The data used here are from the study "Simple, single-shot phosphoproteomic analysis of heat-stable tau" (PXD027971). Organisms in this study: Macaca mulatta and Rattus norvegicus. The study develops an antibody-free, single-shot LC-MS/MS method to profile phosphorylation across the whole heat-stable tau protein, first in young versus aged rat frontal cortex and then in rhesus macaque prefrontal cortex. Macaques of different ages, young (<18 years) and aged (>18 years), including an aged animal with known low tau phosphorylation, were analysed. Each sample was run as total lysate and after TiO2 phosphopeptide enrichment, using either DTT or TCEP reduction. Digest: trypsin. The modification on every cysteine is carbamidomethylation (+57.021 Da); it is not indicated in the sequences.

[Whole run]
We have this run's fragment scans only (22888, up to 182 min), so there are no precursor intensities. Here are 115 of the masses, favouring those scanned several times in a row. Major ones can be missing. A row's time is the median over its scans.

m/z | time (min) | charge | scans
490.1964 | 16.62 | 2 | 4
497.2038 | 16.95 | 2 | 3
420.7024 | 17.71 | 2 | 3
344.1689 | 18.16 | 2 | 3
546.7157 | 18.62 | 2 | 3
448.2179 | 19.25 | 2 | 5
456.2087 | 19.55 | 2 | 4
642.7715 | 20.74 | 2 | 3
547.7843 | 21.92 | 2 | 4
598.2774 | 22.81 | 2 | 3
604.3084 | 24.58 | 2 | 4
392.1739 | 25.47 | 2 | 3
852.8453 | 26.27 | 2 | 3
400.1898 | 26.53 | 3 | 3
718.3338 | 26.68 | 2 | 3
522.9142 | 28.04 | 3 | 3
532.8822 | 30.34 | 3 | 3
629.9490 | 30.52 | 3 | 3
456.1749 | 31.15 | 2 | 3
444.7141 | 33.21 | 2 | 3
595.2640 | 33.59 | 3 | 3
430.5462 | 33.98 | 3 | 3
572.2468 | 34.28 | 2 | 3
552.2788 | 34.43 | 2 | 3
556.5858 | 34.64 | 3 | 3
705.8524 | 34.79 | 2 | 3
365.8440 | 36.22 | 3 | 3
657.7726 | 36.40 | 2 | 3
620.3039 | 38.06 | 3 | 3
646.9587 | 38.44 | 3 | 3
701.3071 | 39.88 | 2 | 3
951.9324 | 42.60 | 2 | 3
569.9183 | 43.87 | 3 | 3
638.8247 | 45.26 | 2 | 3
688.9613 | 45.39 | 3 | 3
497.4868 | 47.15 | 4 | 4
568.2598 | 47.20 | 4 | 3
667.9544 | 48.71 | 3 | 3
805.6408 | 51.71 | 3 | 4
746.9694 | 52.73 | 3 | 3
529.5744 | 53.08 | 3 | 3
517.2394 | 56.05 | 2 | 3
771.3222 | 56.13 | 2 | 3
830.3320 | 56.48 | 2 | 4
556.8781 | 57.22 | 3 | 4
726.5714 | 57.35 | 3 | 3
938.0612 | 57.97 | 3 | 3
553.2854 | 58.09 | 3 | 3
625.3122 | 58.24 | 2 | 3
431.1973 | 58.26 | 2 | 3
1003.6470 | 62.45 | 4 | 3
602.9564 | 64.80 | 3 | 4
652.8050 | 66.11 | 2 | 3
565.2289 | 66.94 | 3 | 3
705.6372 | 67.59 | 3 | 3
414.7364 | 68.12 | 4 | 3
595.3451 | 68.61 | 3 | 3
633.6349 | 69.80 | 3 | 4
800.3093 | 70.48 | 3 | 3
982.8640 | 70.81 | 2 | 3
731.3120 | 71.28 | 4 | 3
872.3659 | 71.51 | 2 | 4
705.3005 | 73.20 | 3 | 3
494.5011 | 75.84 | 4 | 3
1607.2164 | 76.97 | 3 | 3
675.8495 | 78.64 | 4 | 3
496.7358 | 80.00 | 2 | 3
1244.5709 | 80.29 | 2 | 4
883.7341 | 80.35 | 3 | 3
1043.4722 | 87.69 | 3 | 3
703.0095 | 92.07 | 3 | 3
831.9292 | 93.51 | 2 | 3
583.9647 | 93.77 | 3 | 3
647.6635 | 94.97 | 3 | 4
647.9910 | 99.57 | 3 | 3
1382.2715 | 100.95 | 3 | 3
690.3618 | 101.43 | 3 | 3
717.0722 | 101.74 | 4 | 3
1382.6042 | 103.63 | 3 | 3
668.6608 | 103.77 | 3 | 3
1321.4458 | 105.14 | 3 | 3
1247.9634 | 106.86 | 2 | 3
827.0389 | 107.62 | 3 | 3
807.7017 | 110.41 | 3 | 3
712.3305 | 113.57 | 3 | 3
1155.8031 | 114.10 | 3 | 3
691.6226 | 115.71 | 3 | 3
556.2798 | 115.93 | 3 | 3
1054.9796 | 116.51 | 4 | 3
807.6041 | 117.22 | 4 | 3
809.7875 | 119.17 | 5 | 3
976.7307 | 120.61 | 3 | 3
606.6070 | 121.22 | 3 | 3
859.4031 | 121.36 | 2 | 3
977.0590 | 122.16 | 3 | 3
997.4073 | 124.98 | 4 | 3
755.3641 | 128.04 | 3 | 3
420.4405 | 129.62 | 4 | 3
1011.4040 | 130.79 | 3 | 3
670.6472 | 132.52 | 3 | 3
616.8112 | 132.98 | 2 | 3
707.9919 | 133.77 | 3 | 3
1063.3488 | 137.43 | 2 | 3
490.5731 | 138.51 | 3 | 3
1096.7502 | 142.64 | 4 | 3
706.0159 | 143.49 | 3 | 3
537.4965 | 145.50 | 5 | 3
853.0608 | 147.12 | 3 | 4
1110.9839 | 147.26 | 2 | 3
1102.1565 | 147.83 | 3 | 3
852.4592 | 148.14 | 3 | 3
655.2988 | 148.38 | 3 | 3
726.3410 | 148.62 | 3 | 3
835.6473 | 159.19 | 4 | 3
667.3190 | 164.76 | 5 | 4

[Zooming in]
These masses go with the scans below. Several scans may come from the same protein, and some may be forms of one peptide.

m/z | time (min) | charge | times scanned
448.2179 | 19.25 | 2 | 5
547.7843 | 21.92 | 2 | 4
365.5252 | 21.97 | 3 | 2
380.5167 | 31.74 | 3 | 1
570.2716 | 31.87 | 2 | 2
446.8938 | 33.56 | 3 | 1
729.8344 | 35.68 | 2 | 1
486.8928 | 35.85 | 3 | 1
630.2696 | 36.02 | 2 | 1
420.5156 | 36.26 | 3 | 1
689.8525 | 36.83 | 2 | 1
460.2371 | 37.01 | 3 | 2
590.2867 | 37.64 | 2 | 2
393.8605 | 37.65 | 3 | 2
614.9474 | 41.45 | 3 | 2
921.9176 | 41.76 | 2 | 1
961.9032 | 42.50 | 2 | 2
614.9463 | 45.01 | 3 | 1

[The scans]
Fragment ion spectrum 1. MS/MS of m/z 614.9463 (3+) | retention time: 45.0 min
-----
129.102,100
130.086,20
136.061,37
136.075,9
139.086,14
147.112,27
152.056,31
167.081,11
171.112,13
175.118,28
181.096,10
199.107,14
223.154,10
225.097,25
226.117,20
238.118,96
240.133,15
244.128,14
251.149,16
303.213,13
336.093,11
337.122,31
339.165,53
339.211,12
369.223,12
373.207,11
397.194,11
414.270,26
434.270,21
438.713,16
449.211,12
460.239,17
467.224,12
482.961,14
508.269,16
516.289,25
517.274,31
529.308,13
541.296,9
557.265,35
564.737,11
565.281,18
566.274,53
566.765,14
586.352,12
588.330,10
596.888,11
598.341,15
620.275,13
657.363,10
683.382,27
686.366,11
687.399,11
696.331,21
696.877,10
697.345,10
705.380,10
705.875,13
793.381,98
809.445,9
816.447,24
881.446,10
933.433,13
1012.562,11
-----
Possible peptides:
- S[Phospho]PAEAKS[Phospho]PVEVKSPEK (99%)
Source protein: Neurofilament heavy polypeptide (Nefh, P16884, Rattus norvegicus)
Ions assigned: y1-H2O at 129.102, y1-NH3 at 130.086, y1 at 147.112, b2-H3PO4 at 167.081, b3-H3PO4 at 238.118, b3 at 336.093, y3 at 373.207, y4 at 460.239, y10-H3PO4^2 at 541.296, y5 at 588.330, y6 at 687.399, y13-H3PO4^2 at 705.380, y7 at 816.447, y9 at 1012.562

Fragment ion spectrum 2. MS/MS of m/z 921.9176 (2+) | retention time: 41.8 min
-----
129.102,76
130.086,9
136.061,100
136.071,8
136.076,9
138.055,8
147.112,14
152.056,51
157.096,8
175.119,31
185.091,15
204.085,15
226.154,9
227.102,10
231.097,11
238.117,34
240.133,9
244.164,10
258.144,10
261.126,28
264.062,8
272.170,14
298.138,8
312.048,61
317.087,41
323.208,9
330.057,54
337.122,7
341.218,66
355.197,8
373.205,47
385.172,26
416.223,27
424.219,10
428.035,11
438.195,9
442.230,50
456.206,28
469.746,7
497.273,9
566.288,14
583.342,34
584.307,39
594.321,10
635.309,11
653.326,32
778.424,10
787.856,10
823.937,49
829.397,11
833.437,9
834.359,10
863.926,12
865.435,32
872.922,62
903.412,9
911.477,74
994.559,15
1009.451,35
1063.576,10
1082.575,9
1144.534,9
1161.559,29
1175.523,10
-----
Possible peptides:
- SPAEAKS[Phospho]PVEVKS[Phospho]PEK (99%)
Source protein: Neurofilament heavy polypeptide (Nefh, P16884, Rattus norvegicus)
Ions assigned: y1-H2O at 129.102, y1-NH3 at 130.086, y1 at 147.112, a2 at 157.096, b2 at 185.091, b3-H2O at 238.117, y2-H2O at 258.144, internal PAE at 298.138, y3-H2O at 355.197, y3 at 373.205, b4 at 385.172, b5-H2O at 438.195, y4-H3PO4 at 442.230, b5 at 456.206, b6-H2O at 566.288, b6 at 584.307, b7-H3PO4 at 653.326, y15-H3PO4^2 at 829.397, prec-H3PO4^2 at 872.922, y9-H3PO4 at 994.559, y10-H3PO4 at 1161.559, b11 at 1175.523

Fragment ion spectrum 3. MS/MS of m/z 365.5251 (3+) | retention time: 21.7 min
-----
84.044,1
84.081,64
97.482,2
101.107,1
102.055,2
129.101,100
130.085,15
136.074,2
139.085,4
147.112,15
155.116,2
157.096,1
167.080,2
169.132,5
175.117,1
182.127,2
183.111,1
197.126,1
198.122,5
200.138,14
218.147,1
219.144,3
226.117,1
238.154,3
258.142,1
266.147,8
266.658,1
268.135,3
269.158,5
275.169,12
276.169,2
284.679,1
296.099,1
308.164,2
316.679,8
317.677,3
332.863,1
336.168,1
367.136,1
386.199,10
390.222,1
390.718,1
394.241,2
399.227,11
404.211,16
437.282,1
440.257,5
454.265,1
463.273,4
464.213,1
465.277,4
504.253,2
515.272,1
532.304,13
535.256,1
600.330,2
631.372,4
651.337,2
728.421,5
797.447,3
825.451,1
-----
Possible peptides:
- AKS[Phospho]PVKEGAK (99%)
Source protein: Neurofilament heavy polypeptide (Nefh, P16884, Rattus norvegicus)
Ions assigned: imm E-H2O at 84.044, imm K-NH3 at 84.081, imm K at 101.107, imm E at 102.055, y1-H2O at 129.101, y1-NH3 at 130.085, y1 at 147.112, b2-H2O at 182.127, b2-NH3 at 183.111, b2 at 200.138, y2 at 218.147, y3-NH3 at 258.142, y5^2 at 266.658, b3-H3PO4 at 269.158, y3 at 275.169, prec-H3PO4^3 at 332.863, b3 at 367.136, y4-H2O at 386.199, b8-H3PO4^2 at 390.222, y8-H3PO4^2 at 399.227, y4 at 404.211, internal PVKE at 454.265, y9-H3PO4^2 at 463.273, b5-H3PO4 at 465.277, y5 at 532.304, y6 at 631.372, y7 at 728.421, y8-H3PO4 at 797.447

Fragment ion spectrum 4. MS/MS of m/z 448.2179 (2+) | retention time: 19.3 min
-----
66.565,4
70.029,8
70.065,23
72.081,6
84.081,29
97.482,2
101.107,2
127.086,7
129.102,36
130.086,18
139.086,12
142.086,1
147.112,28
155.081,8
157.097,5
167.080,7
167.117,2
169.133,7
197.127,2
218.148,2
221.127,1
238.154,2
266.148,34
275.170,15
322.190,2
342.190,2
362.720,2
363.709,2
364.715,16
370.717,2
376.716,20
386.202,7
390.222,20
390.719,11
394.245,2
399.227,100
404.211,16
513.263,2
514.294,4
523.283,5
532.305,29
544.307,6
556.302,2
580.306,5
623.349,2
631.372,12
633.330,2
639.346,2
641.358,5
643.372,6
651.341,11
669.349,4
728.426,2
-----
Compared with scan 3, this peptide measures about 199.13 Da lighter. Shared peaks include that scan's y1, y2, y3, y4, y5, y6 and y7.
Possible peptides:
- S[Phospho]PVKEGAK (99%)
Source protein: Neurofilament heavy polypeptide (Nefh, P16884, Rattus norvegicus)
Ions assigned: imm P at 70.065, imm V at 72.081, imm K-NH3 at 84.081, imm K at 101.107, y1-H2O at 129.102, y1-NH3 at 130.086, y1 at 147.112, b2-H3PO4 at 167.080, internal PV-CO at 169.133, internal PV at 197.127, y2 at 218.148, b3-H3PO4 at 266.148, y3 at 275.170, y7^2 at 364.715, y4-H2O at 386.202, b4-H3PO4 at 394.245, prec-H3PO4^2 at 399.227, y4 at 404.211, y5-H2O at 514.294, b5-H3PO4 at 523.283, y5 at 532.305, b6-H3PO4 at 580.306, y6 at 631.372, b7-H3PO4 at 651.341, y7 at 728.426

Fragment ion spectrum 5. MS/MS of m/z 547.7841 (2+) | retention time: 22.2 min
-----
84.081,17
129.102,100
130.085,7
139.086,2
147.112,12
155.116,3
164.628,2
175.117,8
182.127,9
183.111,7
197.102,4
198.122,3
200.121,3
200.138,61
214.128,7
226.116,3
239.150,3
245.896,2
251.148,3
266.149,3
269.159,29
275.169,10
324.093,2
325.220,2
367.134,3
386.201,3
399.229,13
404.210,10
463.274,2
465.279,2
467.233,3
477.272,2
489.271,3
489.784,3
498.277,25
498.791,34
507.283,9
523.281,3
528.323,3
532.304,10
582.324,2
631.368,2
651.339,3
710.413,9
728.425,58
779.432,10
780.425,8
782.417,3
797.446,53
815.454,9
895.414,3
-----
The same neutral mass as scan 3, at another charge and at about the same time. The peaks in common include that scan's b2, b3, y1, y3, y4, y5, y6 and y7.
Possible peptides:
- AKS[Phospho]PVKEGAK (99%)
Source protein: Neurofilament heavy polypeptide (Nefh, P16884, Rattus norvegicus)
Ions assigned: imm K-NH3 at 84.081, y1-H2O at 129.102, y1-NH3 at 130.085, y1 at 147.112, b2-H2O at 182.127, b2-NH3 at 183.111, b2 at 200.138, b3-H3PO4 at 269.159, y3 at 275.169, internal PVK at 325.220, b3 at 367.134, y4-H2O at 386.201, y8-H3PO4^2 at 399.229, y4 at 404.210, y9-H3PO4^2 at 463.274, b5-H3PO4 at 465.279, prec-H3PO4^2 at 498.791, y5 at 532.304, y6 at 631.368, y7-H2O at 710.413, y7 at 728.425, b8-H3PO4 at 779.432, y8-H3PO4 at 797.446, y8 at 895.414

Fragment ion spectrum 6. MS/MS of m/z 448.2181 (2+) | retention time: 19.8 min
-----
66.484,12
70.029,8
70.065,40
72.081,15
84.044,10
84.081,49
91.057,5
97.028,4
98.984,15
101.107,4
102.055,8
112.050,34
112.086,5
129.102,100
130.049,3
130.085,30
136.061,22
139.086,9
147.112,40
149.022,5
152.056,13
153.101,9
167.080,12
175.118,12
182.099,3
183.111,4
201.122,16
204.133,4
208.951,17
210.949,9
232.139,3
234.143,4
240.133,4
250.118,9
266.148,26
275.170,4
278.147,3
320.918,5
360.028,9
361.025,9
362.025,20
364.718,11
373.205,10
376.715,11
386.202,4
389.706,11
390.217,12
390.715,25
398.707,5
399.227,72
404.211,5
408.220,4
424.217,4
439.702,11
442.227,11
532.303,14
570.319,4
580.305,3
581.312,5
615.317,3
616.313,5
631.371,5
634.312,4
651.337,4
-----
The same precursor as scan 4. Shared peaks include that scan's y1, y3, y4, y5, y6 and y7^2.
Possible peptides:
- S[Phospho]PVKEGAK (99%)
Source protein: Neurofilament heavy polypeptide (Nefh, P16884, Rattus norvegicus)
Ions assigned: imm P at 70.065, imm V at 72.081, imm E-H2O at 84.044, imm K-NH3 at 84.081, imm K at 101.107, imm E at 102.055, y1-H2O at 129.102, y1-NH3 at 130.085, y1 at 147.112, b2-H3PO4 at 167.080, y2-NH3 at 201.122, b3-H3PO4 at 266.148, y3 at 275.170, y7^2 at 364.718, y4-H2O at 386.202, prec-H3PO4^2 at 399.227, y4 at 404.211, prec-NH3^2 at 439.702, y5 at 532.303, b6-H3PO4 at 580.305, y6 at 631.371, b7-H3PO4 at 651.337

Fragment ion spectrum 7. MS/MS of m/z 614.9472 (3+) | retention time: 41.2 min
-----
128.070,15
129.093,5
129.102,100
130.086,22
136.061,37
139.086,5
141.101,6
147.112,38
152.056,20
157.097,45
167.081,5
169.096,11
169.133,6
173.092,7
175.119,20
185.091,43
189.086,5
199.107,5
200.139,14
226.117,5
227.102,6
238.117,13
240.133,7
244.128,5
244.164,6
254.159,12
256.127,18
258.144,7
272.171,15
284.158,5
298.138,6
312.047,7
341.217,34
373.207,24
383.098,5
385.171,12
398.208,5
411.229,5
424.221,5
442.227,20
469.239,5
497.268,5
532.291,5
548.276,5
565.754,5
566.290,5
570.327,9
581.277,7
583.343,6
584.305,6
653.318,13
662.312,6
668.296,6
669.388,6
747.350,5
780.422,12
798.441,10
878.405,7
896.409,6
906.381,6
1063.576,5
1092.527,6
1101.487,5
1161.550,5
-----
Same neutral mass as scan 2, in a different charge state. Shared peaks include scan 2's b2, b4, b6, y1 and y3.
Possible peptides:
- SPAEAKS[Phospho]PVEVKS[Phospho]PEK (99%)
Source protein: Neurofilament heavy polypeptide (Nefh, P16884, Rattus norvegicus)
Ions assigned: y1-H2O at 129.102, y1-NH3 at 130.086, internal PA-CO at 141.101, y1 at 147.112, a2 at 157.097, b2-H2O at 167.081, internal PA at 169.096, b2 at 185.091, internal PE-CO at 199.107, internal AK at 200.139, internal PE at 227.102, b3-H2O at 238.117, b3 at 256.127, y2-H2O at 258.144, internal PAE at 298.138, y3 at 373.207, b4 at 385.171, y4-H3PO4 at 442.227, internal PAEAK at 497.268, b6-H2O at 566.290, y5-H3PO4 at 570.327, y10-H3PO4^2 at 581.277, b6 at 584.305, b7-H3PO4 at 653.318, y5 at 668.296, y6-H3PO4 at 669.388, y7-H3PO4 at 798.441, y15^2 at 878.405, y7 at 896.409, y9 at 1092.527, y10-H3PO4 at 1161.550

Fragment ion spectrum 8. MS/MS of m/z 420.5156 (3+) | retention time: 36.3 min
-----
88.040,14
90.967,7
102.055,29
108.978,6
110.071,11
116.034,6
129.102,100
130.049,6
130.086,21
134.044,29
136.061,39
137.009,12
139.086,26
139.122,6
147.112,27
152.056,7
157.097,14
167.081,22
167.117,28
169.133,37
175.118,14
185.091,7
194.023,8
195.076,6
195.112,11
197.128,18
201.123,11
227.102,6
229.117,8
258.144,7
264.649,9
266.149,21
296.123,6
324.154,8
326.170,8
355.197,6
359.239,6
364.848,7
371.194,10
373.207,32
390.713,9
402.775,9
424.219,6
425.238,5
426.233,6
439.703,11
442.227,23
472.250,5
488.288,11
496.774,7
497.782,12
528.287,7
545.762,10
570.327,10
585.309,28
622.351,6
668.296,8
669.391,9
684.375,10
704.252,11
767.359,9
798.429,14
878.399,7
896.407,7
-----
Relative to scan 7, this peptide measures about 583.29 Da lighter. The peaks in common include that scan's y1, y3, y5 and y7.
Possible peptides:
- S[Phospho]PVEVKS[Phospho]PEK (99%)
Source protein: Neurofilament heavy polypeptide (Nefh, P16884, Rattus norvegicus)
Ions assigned: imm E at 102.055, y1-H2O at 129.102, y1-NH3 at 130.086, y1 at 147.112, b2-H3PO4 at 167.081, y2-H2O at 258.144, b3-H3PO4 at 266.149, internal PVE at 326.170, y3-H2O at 355.197, y9^3 at 364.848, y3 at 373.207, internal PVEV at 425.238, y7-H2O^2 at 439.703, y4-H3PO4 at 442.227, y9-H3PO4^2 at 497.782, y5-H3PO4 at 570.327, b6-H3PO4 at 622.351, y5 at 668.296, y6-H3PO4 at 669.391, y6 at 767.359, y7-H3PO4 at 798.429, y7-H2O at 878.399, y7 at 896.407

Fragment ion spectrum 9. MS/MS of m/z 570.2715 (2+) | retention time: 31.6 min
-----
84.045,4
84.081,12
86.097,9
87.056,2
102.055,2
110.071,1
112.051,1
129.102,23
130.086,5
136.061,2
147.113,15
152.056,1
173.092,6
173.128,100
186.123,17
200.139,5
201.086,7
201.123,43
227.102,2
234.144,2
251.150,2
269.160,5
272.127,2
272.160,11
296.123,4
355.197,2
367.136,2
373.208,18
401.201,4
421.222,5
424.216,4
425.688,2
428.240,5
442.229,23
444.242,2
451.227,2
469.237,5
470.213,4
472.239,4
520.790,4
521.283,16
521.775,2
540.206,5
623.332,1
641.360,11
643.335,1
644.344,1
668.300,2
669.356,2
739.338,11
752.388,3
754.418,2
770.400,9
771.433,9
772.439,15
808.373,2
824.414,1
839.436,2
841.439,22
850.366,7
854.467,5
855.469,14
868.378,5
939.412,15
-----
Possible peptides:
- SLAEAKS[Phospho]PEK (99%)
Source protein: Neurofilament heavy polypeptide (Nefh, P16884, Rattus norvegicus)
Ions assigned: imm E-H2O at 84.045, imm K-NH3 at 84.081, imm L/I at 86.097, imm E at 102.055, y1-H2O at 129.102, y1-NH3 at 130.086, y1 at 147.113, internal AE-CO at 173.092, a2 at 173.128, internal AK at 200.139, internal AE at 201.086, b2 at 201.123, internal PE at 227.102, b3 at 272.160, y3-H2O at 355.197, internal AKS[Phospho] at 367.136, y3 at 373.208, b4 at 401.201, y8-H3PO4^2 at 421.222, y7-H2O^2 at 425.688, y4-H3PO4 at 442.229, a5 at 444.242, y8^2 at 470.213, b5 at 472.239, prec-H3PO4^2 at 521.283, y4 at 540.206, y6-H3PO4 at 641.360, y5 at 668.300, b7-H3PO4 at 669.356, y6 at 739.338, y7-H3PO4 at 770.400, y8-H3PO4 at 841.439, y7-H2O at 850.366, y7 at 868.378, y8 at 939.412

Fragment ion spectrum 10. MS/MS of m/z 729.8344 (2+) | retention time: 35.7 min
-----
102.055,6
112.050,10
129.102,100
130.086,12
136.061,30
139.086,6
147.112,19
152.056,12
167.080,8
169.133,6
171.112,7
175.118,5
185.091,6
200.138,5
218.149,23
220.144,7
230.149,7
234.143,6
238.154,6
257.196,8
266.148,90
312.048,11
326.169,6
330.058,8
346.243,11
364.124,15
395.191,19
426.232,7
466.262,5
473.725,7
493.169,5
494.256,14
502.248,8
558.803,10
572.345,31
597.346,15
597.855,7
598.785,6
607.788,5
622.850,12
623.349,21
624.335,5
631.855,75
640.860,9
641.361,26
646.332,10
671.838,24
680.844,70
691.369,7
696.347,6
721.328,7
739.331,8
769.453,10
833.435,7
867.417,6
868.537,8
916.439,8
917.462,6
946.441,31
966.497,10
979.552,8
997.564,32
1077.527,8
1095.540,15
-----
Compared with scan 8, this peptide measures about 199.13 Da heavier. The peaks in common include scan 8's y1. Moved by the same mass: that scan's y6 to 966.497 (y8 here), y7 to 1095.540 (y9 here).
Possible peptides:
- S[Phospho]PVEVKS[Phospho]PEKAK (99%)
Source protein: Neurofilament heavy polypeptide (Nefh, P16884, Rattus norvegicus)
Ions assigned: imm E at 102.055, y1-H2O at 129.102, y1-NH3 at 130.086, y1 at 147.112, b2-H3PO4 at 167.080, y2-H2O at 200.138, y2 at 218.149, b3-H3PO4 at 266.148, internal PVE at 326.169, y3 at 346.243, b3 at 364.124, b4-H3PO4 at 395.191, internal PEKA at 426.232, b4 at 493.169, b5-H3PO4 at 494.256, y11-H3PO4^2 at 597.346, b11-H3PO4^2 at 607.788, y6-H3PO4 at 641.361, y11^2 at 646.332, prec-H3PO4^2 at 680.844, y6 at 739.331, y7-H3PO4 at 769.453, y8 at 966.497, y9-H3PO4 at 997.564, y9-H2O at 1077.527, y9 at 1095.540

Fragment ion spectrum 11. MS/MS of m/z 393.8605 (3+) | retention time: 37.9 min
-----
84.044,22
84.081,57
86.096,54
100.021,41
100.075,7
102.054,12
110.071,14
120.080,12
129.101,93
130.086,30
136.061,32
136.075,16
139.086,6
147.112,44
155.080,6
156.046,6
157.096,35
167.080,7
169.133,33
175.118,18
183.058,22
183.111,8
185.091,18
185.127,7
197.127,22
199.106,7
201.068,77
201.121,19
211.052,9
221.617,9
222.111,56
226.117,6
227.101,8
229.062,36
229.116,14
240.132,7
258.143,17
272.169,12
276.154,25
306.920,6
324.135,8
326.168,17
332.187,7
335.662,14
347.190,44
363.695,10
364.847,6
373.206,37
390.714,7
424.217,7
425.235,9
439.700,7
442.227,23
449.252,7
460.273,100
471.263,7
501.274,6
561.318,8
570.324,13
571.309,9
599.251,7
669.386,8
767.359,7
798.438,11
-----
Compared with scan 8, this peptide measures about 79.97 Da lighter. Shared peaks include that scan's y1, y3, y6 and y9^3.
Possible peptides:
- SPVEVKS[Phospho]PEK (99%)
Source protein: Neurofilament heavy polypeptide (Nefh, P16884, Rattus norvegicus)
Ions assigned: imm E-H2O at 84.044, imm K-NH3 at 84.081, imm E at 102.054, y1-H2O at 129.101, y1-NH3 at 130.086, y1 at 147.112, a2 at 157.096, b2-H2O at 167.080, b2 at 185.091, y4-H3PO4^2 at 221.617, y2-H2O at 258.143, y2 at 276.154, internal PVE at 326.168, y9^3 at 364.847, y3 at 373.206, internal PVEV at 425.235, y7-H2O^2 at 439.700, y4-H3PO4 at 442.227, y8-H3PO4^2 at 449.252, y5-H3PO4 at 570.324, y6-H3PO4 at 669.386, y6 at 767.359

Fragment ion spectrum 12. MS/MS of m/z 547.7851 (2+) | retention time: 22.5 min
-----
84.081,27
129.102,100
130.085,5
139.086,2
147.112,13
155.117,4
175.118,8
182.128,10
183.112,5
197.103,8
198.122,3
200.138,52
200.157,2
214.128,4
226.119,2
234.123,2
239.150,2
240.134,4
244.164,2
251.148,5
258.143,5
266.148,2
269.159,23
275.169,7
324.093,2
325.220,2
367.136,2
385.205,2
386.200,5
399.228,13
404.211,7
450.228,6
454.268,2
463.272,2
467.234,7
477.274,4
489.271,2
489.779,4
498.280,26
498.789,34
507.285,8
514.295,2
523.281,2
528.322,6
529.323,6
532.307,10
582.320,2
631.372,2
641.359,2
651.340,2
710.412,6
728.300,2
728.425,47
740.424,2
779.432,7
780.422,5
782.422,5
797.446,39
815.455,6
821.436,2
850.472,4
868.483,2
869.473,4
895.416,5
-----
The same precursor as scan 5 and at about the same time. Recurring here: that scan's b3, y1, y3, y4, y5, y6, y7 and y8.
Possible peptides:
- AKS[Phospho]PVKEGAK (99%)
Source protein: Neurofilament heavy polypeptide (Nefh, P16884, Rattus norvegicus)
Ions assigned: imm K-NH3 at 84.081, y1-H2O at 129.102, y1-NH3 at 130.085, y1 at 147.112, b2-H2O at 182.128, b2-NH3 at 183.112, b2 at 200.138, y3-NH3 at 258.143, b3-H3PO4 at 269.159, y3 at 275.169, internal PVK at 325.220, b3 at 367.136, y4-H2O at 386.200, y8-H3PO4^2 at 399.228, y4 at 404.211, y9-H3PO4^2 at 463.272, prec-H3PO4^2 at 498.789, y5-H2O at 514.295, y5 at 532.307, internal PVKEGA at 582.320, y6 at 631.372, y7-H2O at 710.412, y7 at 728.425, b8-H3PO4 at 779.432, y8-H3PO4 at 797.446, b9-H3PO4 at 850.472, y8 at 895.416

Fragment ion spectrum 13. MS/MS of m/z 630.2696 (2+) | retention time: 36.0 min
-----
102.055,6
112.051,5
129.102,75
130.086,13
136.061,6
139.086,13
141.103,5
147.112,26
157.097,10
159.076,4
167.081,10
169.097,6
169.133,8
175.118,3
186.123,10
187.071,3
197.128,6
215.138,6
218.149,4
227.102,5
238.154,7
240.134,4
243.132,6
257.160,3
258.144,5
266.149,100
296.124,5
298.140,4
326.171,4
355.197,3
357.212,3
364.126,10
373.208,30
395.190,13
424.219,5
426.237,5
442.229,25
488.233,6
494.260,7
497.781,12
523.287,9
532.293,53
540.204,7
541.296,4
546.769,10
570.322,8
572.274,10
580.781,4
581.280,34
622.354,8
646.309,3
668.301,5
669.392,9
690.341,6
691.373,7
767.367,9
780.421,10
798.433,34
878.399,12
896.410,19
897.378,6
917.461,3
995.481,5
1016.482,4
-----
The same neutral mass as scan 8, at another charge and at about the same time. Recurring here: that scan's y1, y3, y5, y6 and y7.
Possible peptides:
- S[Phospho]PVEVKS[Phospho]PEK (99%)
Source protein: Neurofilament heavy polypeptide (Nefh, P16884, Rattus norvegicus)
Ions assigned: imm E at 102.055, y1-H2O at 129.102, y1-NH3 at 130.086, y1 at 147.112, b2-H3PO4 at 167.081, internal PV-CO at 169.133, internal PV at 197.128, internal PE at 227.102, y2-H2O at 258.144, b3-H3PO4 at 266.149, internal PVE at 326.171, y3-H2O at 355.197, internal EVK at 357.212, b3 at 364.126, y3 at 373.208, b4-H3PO4 at 395.190, y4-H3PO4 at 442.229, b5-H3PO4 at 494.260, y9-H3PO4^2 at 497.781, y4 at 540.204, y9^2 at 546.769, y5-H3PO4 at 570.322, prec-H3PO4^2 at 581.280, b6-H3PO4 at 622.354, y5 at 668.301, y6-H3PO4 at 669.392, y6 at 767.367, y7-H3PO4 at 798.433, y7-H2O at 878.399, y7 at 896.410, y8 at 995.481

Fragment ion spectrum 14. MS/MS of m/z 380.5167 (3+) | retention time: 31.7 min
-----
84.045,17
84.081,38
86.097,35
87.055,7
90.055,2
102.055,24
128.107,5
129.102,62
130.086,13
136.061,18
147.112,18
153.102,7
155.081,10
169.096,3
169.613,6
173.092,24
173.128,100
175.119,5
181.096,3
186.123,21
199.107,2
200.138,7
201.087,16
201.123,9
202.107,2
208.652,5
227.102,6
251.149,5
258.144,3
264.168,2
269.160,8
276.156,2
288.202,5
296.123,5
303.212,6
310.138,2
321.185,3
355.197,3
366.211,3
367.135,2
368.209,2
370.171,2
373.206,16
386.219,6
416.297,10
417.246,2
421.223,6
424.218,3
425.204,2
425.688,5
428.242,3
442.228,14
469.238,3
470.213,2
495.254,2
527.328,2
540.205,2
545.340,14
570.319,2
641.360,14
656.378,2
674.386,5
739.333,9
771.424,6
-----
The same neutral mass as scan 9, in a different charge state and at about the same time. Recurring here: that scan's b2, y1, y3, y4, y6 and y8^2.
Possible peptides:
- SLAEAKS[Phospho]PEK (99%)
Source protein: Neurofilament heavy polypeptide (Nefh, P16884, Rattus norvegicus)
Ions assigned: imm E-H2O at 84.045, imm K-NH3 at 84.081, imm L/I at 86.097, imm E at 102.055, y1-H2O at 129.102, y1-NH3 at 130.086, y1 at 147.112, a2 at 173.128, b2 at 201.123, y2-H2O at 258.144, y2 at 276.156, y6-H3PO4^2 at 321.185, y3-H2O at 355.197, internal AKS[Phospho] at 367.135, y6^2 at 370.171, y3 at 373.206, y8-H3PO4^2 at 421.223, y7-H2O^2 at 425.688, y4-H3PO4 at 442.228, y8^2 at 470.213, y4 at 540.205, y5-H3PO4 at 570.319, y6-H3PO4 at 641.360, y6 at 739.333

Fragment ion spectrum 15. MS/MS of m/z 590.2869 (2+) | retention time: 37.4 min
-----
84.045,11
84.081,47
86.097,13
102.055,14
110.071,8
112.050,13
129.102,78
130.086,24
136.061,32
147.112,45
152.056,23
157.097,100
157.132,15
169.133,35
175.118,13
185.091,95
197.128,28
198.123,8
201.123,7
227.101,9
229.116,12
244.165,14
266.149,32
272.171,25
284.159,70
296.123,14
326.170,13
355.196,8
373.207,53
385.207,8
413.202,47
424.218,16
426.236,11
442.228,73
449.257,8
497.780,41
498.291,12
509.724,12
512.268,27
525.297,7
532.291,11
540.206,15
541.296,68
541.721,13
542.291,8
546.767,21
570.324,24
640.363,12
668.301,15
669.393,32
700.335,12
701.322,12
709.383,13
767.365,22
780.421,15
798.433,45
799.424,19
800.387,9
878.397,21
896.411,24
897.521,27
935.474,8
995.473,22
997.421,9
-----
Same neutral mass as scan 11, at another charge. The peaks in common include that scan's b2, y1, y3 and y6.
Possible peptides:
- SPVEVKS[Phospho]PEK (99%)
Source protein: Neurofilament heavy polypeptide (Nefh, P16884, Rattus norvegicus)
Ions assigned: imm E-H2O at 84.045, imm K-NH3 at 84.081, imm E at 102.055, y1-H2O at 129.102, y1-NH3 at 130.086, y1 at 147.112, a2 at 157.097, internal PV-CO at 169.133, b2 at 185.091, internal PV at 197.128, internal VE-CO at 201.123, internal PE at 227.101, internal VE at 229.116, b3-H2O at 266.149, b3 at 284.159, internal PVE at 326.170, y3-H2O at 355.196, y3 at 373.207, a4 at 385.207, b4 at 413.202, y4-H3PO4 at 442.228, y8-H3PO4^2 at 449.257, y9-H3PO4^2 at 497.780, b5 at 512.268, y4 at 540.206, prec-H3PO4^2 at 541.296, y9^2 at 546.767, y5-H3PO4 at 570.324, b6 at 640.363, y5 at 668.301, y6-H3PO4 at 669.393, b7-H3PO4 at 709.383, y6 at 767.365, y7-H3PO4 at 798.433, y7-H2O at 878.397, y7 at 896.411, b9-H3PO4 at 935.474, y8 at 995.473

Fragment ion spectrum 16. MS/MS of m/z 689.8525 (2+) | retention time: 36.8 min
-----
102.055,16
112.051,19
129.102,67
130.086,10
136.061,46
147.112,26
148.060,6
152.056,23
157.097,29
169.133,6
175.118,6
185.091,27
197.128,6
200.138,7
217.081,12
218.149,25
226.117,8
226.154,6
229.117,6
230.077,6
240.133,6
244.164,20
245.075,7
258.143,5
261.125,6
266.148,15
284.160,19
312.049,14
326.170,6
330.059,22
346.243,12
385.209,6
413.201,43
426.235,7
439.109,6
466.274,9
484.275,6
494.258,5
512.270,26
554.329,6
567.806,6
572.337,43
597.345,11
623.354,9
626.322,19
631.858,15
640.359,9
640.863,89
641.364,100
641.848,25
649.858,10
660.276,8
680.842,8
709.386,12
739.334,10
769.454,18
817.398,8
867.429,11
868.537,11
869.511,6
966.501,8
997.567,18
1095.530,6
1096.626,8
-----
Against scan 10, this peptide measures about 79.96 Da lighter. The peaks in common include scan 10's y1, y2, y3, y6, y8 and y9. Shifted by that mass: that scan's b3 to 284.160, b4 to 413.201.
Possible peptides:
- SPVEVKS[Phospho]PEKAK (99%)
Source protein: Neurofilament heavy polypeptide (Nefh, P16884, Rattus norvegicus)
Ions assigned: imm E at 102.055, y1-H2O at 129.102, y1-NH3 at 130.086, y1 at 147.112, a2 at 157.097, internal PV-CO at 169.133, b2 at 185.091, internal PV at 197.128, y2-H2O at 200.138, y2 at 218.149, internal VE at 229.117, internal EK-H2O at 240.133, internal EK at 258.143, b3-H2O at 266.148, b3 at 284.160, internal PVE at 326.170, y3 at 346.243, a4 at 385.209, b4 at 413.201, internal PEKA at 426.235, a5 at 484.275, b5-H2O at 494.258, b5 at 512.270, y5-H2O at 554.329, b11-H3PO4^2 at 567.806, y5 at 572.337, y11-H3PO4^2 at 597.345, b6 at 640.359, prec-H3PO4^2 at 640.863, y6-H3PO4 at 641.364, prec-H2O^2 at 680.842, b7-H3PO4 at 709.386, y6 at 739.334, y7-H3PO4 at 769.454, y7 at 867.429, y8 at 966.501, y9-H3PO4 at 997.567, y9 at 1095.530, y10-H3PO4 at 1096.626

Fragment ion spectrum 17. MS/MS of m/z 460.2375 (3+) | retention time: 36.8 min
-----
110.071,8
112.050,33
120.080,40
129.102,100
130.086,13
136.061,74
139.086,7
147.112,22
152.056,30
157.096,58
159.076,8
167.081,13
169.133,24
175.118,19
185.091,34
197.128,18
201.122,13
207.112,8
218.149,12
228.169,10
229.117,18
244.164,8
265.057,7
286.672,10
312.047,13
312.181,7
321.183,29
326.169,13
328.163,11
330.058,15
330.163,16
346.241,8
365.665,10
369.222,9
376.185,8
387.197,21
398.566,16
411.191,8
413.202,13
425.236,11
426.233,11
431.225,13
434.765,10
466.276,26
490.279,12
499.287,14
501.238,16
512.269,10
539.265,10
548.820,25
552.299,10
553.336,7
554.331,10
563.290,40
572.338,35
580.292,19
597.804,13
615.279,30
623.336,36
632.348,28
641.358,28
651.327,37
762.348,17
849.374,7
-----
Same neutral mass as scan 16, in a different charge state and at about the same time. Recurring here: that scan's b2, b4, b5, y1, y2, y3 and y5.
Possible peptides:
- SPVEVKS[Phospho]PEKAK (99%)
Source protein: Neurofilament heavy polypeptide (Nefh, P16884, Rattus norvegicus)
Ions assigned: y1-H2O at 129.102, y1-NH3 at 130.086, y1 at 147.112, a2 at 157.096, b2-H2O at 167.081, b2 at 185.091, y2-NH3 at 201.122, y2 at 218.149, y5^2 at 286.672, y6-H3PO4^2 at 321.183, internal PVE at 326.169, y3 at 346.241, b4 at 413.202, internal PVEV at 425.236, internal PEKA at 426.233, y11^3 at 431.225, y8-H3PO4^2 at 434.765, y9-H3PO4^2 at 499.287, b5 at 512.269, y9-H2O^2 at 539.265, y10-H3PO4^2 at 548.820, y5-H2O at 554.331, y5 at 572.338, y10^2 at 597.804, b6-NH3 at 623.336, y6-H3PO4 at 641.358

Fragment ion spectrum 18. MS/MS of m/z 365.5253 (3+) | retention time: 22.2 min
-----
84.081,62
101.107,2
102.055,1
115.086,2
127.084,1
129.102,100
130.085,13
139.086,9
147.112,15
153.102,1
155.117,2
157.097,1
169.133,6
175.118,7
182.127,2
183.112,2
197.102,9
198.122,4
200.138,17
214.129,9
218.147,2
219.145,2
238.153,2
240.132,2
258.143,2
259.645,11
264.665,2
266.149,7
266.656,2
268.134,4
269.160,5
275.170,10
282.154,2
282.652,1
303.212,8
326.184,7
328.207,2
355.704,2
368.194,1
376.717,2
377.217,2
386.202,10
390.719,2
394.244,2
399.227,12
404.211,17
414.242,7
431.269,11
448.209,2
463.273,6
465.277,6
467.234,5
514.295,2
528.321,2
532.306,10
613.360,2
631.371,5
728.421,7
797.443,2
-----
The same neutral mass as scan 5, at another charge and at about the same time. Shared peaks include that scan's b2, y1, y3, y4, y5, y6 and y7.
Possible peptides:
- AKS[Phospho]PVKEGAK (99%)
Source protein: Neurofilament heavy polypeptide (Nefh, P16884, Rattus norvegicus)
Ions assigned: imm K-NH3 at 84.081, imm K at 101.107, imm E at 102.055, y1-H2O at 129.102, y1-NH3 at 130.085, y1 at 147.112, b2-H2O at 182.127, b2-NH3 at 183.112, b2 at 200.138, y2 at 218.147, y3-NH3 at 258.143, y5^2 at 266.656, b3-H3PO4 at 269.160, y3 at 275.170, y4-H2O at 386.202, y8-H3PO4^2 at 399.227, y4 at 404.211, y8^2 at 448.209, y9-H3PO4^2 at 463.273, b5-H3PO4 at 465.277, y5-H2O at 514.295, y5 at 532.306, y6-H2O at 613.360, y6 at 631.371, y7 at 728.421, y8-H3PO4 at 797.443

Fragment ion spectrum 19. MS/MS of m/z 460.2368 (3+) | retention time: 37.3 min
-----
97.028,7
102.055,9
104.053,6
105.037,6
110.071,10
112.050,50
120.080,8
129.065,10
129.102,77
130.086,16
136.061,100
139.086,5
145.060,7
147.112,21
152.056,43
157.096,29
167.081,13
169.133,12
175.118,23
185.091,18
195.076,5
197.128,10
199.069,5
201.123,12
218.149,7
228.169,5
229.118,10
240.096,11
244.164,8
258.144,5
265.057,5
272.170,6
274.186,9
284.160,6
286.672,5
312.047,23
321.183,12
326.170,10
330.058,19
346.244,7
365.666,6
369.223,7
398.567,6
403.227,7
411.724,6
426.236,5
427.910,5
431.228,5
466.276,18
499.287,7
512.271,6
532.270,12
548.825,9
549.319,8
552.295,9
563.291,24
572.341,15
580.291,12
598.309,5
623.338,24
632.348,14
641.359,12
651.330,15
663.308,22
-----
Same neutral mass as scan 16, at another charge and at about the same time. Recurring here: that scan's b2, b3, b5, y1, y2, y3 and y5.
Possible peptides:
- SPVEVKS[Phospho]PEKAK (99%)
Source protein: Neurofilament heavy polypeptide (Nefh, P16884, Rattus norvegicus)
Ions assigned: imm E at 102.055, y1-H2O at 129.102, y1-NH3 at 130.086, y1 at 147.112, a2 at 157.096, b2-H2O at 167.081, b2 at 185.091, y2-NH3 at 201.123, y2 at 218.149, b3 at 284.160, y5^2 at 286.672, y6-H3PO4^2 at 321.183, internal PVE at 326.170, y3 at 346.244, internal PEKA at 426.236, y11^3 at 431.228, y9-H3PO4^2 at 499.287, b5 at 512.271, y10-H3PO4^2 at 548.825, y5 at 572.341, b6-NH3 at 623.338, y6-H3PO4 at 641.359

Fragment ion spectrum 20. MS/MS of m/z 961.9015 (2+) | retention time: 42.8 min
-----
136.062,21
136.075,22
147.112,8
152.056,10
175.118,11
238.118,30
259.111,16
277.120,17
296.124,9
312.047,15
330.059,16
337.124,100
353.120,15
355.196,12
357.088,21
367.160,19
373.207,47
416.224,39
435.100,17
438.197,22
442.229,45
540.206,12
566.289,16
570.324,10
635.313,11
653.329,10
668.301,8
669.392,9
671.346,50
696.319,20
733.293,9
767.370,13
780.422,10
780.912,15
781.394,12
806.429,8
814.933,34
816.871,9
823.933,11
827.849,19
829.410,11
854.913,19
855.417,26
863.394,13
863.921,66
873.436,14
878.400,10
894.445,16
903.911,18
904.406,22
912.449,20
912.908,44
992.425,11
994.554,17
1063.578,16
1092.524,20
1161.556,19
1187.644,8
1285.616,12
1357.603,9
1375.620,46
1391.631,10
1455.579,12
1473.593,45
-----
Against scan 7, this peptide measures about 79.97 Da heavier. Recurring here: scan 7's y1, y3, y5, y9 and y15^2.
Possible peptides:
- S[Phospho]PAEAKS[Phospho]PVEVKS[Phospho]PEK (99%)
Source protein: Neurofilament heavy polypeptide (Nefh, P16884, Rattus norvegicus)
Ions assigned: y1 at 147.112, b3-H3PO4 at 238.118, y3-H2O at 355.196, b4-H3PO4 at 367.160, y3 at 373.207, b5-H3PO4 at 438.197, y4-H3PO4 at 442.229, y4 at 540.206, b6-H3PO4 at 566.289, y5-H3PO4 at 570.324, y5 at 668.301, y6-H3PO4 at 669.392, b7-H3PO4 at 733.293, y6 at 767.370, y15-H3PO4^2 at 829.410, y15^2 at 878.400, prec-H3PO4^2 at 912.908, y9-H3PO4 at 994.554, y9 at 1092.524, y10-H3PO4 at 1161.556, b12-H3PO4 at 1285.616

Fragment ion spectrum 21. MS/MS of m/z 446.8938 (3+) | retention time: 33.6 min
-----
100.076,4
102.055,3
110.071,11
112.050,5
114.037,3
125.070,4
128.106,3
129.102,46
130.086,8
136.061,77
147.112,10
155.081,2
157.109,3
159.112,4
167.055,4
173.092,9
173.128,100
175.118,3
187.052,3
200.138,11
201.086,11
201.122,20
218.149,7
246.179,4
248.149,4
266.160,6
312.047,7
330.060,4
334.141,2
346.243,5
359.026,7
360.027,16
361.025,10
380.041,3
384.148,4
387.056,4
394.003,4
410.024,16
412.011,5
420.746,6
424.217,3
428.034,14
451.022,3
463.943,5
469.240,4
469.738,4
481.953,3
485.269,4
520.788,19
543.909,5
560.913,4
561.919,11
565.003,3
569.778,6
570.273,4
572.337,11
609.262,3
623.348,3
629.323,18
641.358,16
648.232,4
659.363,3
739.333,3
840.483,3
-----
Compared with scan 9, the neutral mass is about 199.13 Da heavier. Recurring here: scan 9's b2 and y1. Shifted by that mass, divided by the ion's charge: scan 9's y3 to 572.337 (y5 here), y4 to 739.333 (y6 here), y8^2 to 569.778 (y10^2 here).
Possible peptides:
- SLAEAKS[Phospho]PEKAK (99%)
Source protein: Neurofilament heavy polypeptide (Nefh, P16884, Rattus norvegicus)
Ions assigned: imm E at 102.055, y1-H2O at 129.102, y1-NH3 at 130.086, y1 at 147.112, a2 at 173.128, y2-H2O at 200.138, b2 at 201.122, y2 at 218.149, y3 at 346.243, y8-H3PO4^2 at 420.746, y8^2 at 469.738, y9-H3PO4^2 at 485.269, y10-H3PO4^2 at 520.788, y10^2 at 569.778, y5 at 572.337, y6-H3PO4 at 641.358, y6 at 739.333, y8-H3PO4 at 840.483

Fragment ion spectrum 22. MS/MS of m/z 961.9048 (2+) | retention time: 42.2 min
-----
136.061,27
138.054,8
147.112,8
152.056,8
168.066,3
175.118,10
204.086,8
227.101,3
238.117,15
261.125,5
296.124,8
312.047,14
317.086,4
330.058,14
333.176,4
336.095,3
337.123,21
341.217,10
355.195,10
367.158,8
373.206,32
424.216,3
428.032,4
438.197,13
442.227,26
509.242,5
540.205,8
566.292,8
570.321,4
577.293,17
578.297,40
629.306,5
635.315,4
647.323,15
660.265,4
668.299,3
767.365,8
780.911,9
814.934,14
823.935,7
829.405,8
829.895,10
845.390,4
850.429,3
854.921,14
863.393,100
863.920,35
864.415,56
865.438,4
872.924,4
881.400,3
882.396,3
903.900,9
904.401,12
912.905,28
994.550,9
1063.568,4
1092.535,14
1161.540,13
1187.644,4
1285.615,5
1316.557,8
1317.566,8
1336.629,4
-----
The same precursor as scan 20. Shared peaks include that scan's y1, y3, y4, y5, y6 and y9.
Possible peptides:
- S[Phospho]PAEAKS[Phospho]PVEVKS[Phospho]PEK (99%)
Source protein: Neurofilament heavy polypeptide (Nefh, P16884, Rattus norvegicus)
Ions assigned: y1 at 147.112, b3-H3PO4 at 238.117, b3 at 336.095, y3-H2O at 355.195, b4-H3PO4 at 367.158, y3 at 373.206, b5-H3PO4 at 438.197, y4-H3PO4 at 442.227, y4 at 540.205, b6-H3PO4 at 566.292, y5-H3PO4 at 570.321, y5 at 668.299, y6 at 767.365, y15-H3PO4^2 at 829.405, prec-H3PO4^2 at 912.905, y9-H3PO4 at 994.550, y9 at 1092.535, y10-H3PO4 at 1161.540, b12-H3PO4 at 1285.615

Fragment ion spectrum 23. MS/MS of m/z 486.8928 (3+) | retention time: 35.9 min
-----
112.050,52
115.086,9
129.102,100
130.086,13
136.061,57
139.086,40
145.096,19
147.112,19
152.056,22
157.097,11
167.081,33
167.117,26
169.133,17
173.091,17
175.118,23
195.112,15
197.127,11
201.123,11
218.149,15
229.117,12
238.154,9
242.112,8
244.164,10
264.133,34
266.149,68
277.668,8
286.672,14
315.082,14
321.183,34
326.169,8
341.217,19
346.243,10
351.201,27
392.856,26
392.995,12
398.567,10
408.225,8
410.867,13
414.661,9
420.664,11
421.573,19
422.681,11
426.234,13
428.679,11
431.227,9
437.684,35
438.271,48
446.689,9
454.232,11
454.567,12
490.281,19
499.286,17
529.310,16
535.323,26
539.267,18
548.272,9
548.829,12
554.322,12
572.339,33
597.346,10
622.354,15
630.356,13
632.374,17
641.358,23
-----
The same neutral mass as scan 10, at another charge and at about the same time. Shared peaks include that scan's y1, y2 and y3.
Possible peptides:
- S[Phospho]PVEVKS[Phospho]PEKAK (99%)
Source protein: Neurofilament heavy polypeptide (Nefh, P16884, Rattus norvegicus)
Ions assigned: y1-H2O at 129.102, y1-NH3 at 130.086, y1 at 147.112, b2-H3PO4 at 167.081, y2-NH3 at 201.123, y2 at 218.149, b3-H3PO4 at 266.149, y5-H2O^2 at 277.668, y5^2 at 286.672, y6-H3PO4^2 at 321.183, internal PVE at 326.169, y3 at 346.243, internal PEKA at 426.234, y11^3 at 431.227, prec-H3PO4^3 at 454.232, prec-H3PO4^3+i at 454.567, y9-H3PO4^2 at 499.286, y9-H2O^2 at 539.267, y9^2 at 548.272, y5-H2O at 554.322, y5 at 572.339, y11-H3PO4^2 at 597.346, b6-H3PO4 at 622.354, y6-H3PO4 at 641.358

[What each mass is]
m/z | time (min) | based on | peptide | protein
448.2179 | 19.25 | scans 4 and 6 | S[Phospho]PVKEGAK | Nefh
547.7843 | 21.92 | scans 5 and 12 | AKS[Phospho]PVKEGAK | Nefh
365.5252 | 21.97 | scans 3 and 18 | AKS[Phospho]PVKEGAK | Nefh
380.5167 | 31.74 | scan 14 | SLAEAKS[Phospho]PEK | Nefh
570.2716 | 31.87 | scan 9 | SLAEAKS[Phospho]PEK | Nefh
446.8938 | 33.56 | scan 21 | SLAEAKS[Phospho]PEKAK | Nefh
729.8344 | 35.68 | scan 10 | S[Phospho]PVEVKS[Phospho]PEKAK | Nefh
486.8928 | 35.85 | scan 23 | S[Phospho]PVEVKS[Phospho]PEKAK | Nefh
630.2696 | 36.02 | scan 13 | S[Phospho]PVEVKS[Phospho]PEK | Nefh
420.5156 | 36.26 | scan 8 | S[Phospho]PVEVKS[Phospho]PEK | Nefh
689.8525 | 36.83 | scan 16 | SPVEVKS[Phospho]PEKAK | Nefh
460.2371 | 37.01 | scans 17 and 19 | SPVEVKS[Phospho]PEKAK | Nefh
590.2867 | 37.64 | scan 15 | SPVEVKS[Phospho]PEK | Nefh
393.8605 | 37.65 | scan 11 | SPVEVKS[Phospho]PEK | Nefh
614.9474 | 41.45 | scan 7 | SPAEAKS[Phospho]PVEVKS[Phospho]PEK | Nefh
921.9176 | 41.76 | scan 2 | SPAEAKS[Phospho]PVEVKS[Phospho]PEK | Nefh
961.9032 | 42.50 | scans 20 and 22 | S[Phospho]PAEAKS[Phospho]PVEVKS[Phospho]PEK | Nefh
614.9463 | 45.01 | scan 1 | S[Phospho]PAEAKS[Phospho]PVEVKSPEK | Nefh

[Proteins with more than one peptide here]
- Scans 1, 2, 3, 4, 5, 6, 7, 8, 9, 10, 11, 12, 13, 14, 15, 16, 17, 18, 19, 20, 21, 22 and 23: 7 peptides of Neurofilament heavy polypeptide (Nefh, P16884, Rattus norvegicus). These scans cover residues 750-787 of its 1072 residues.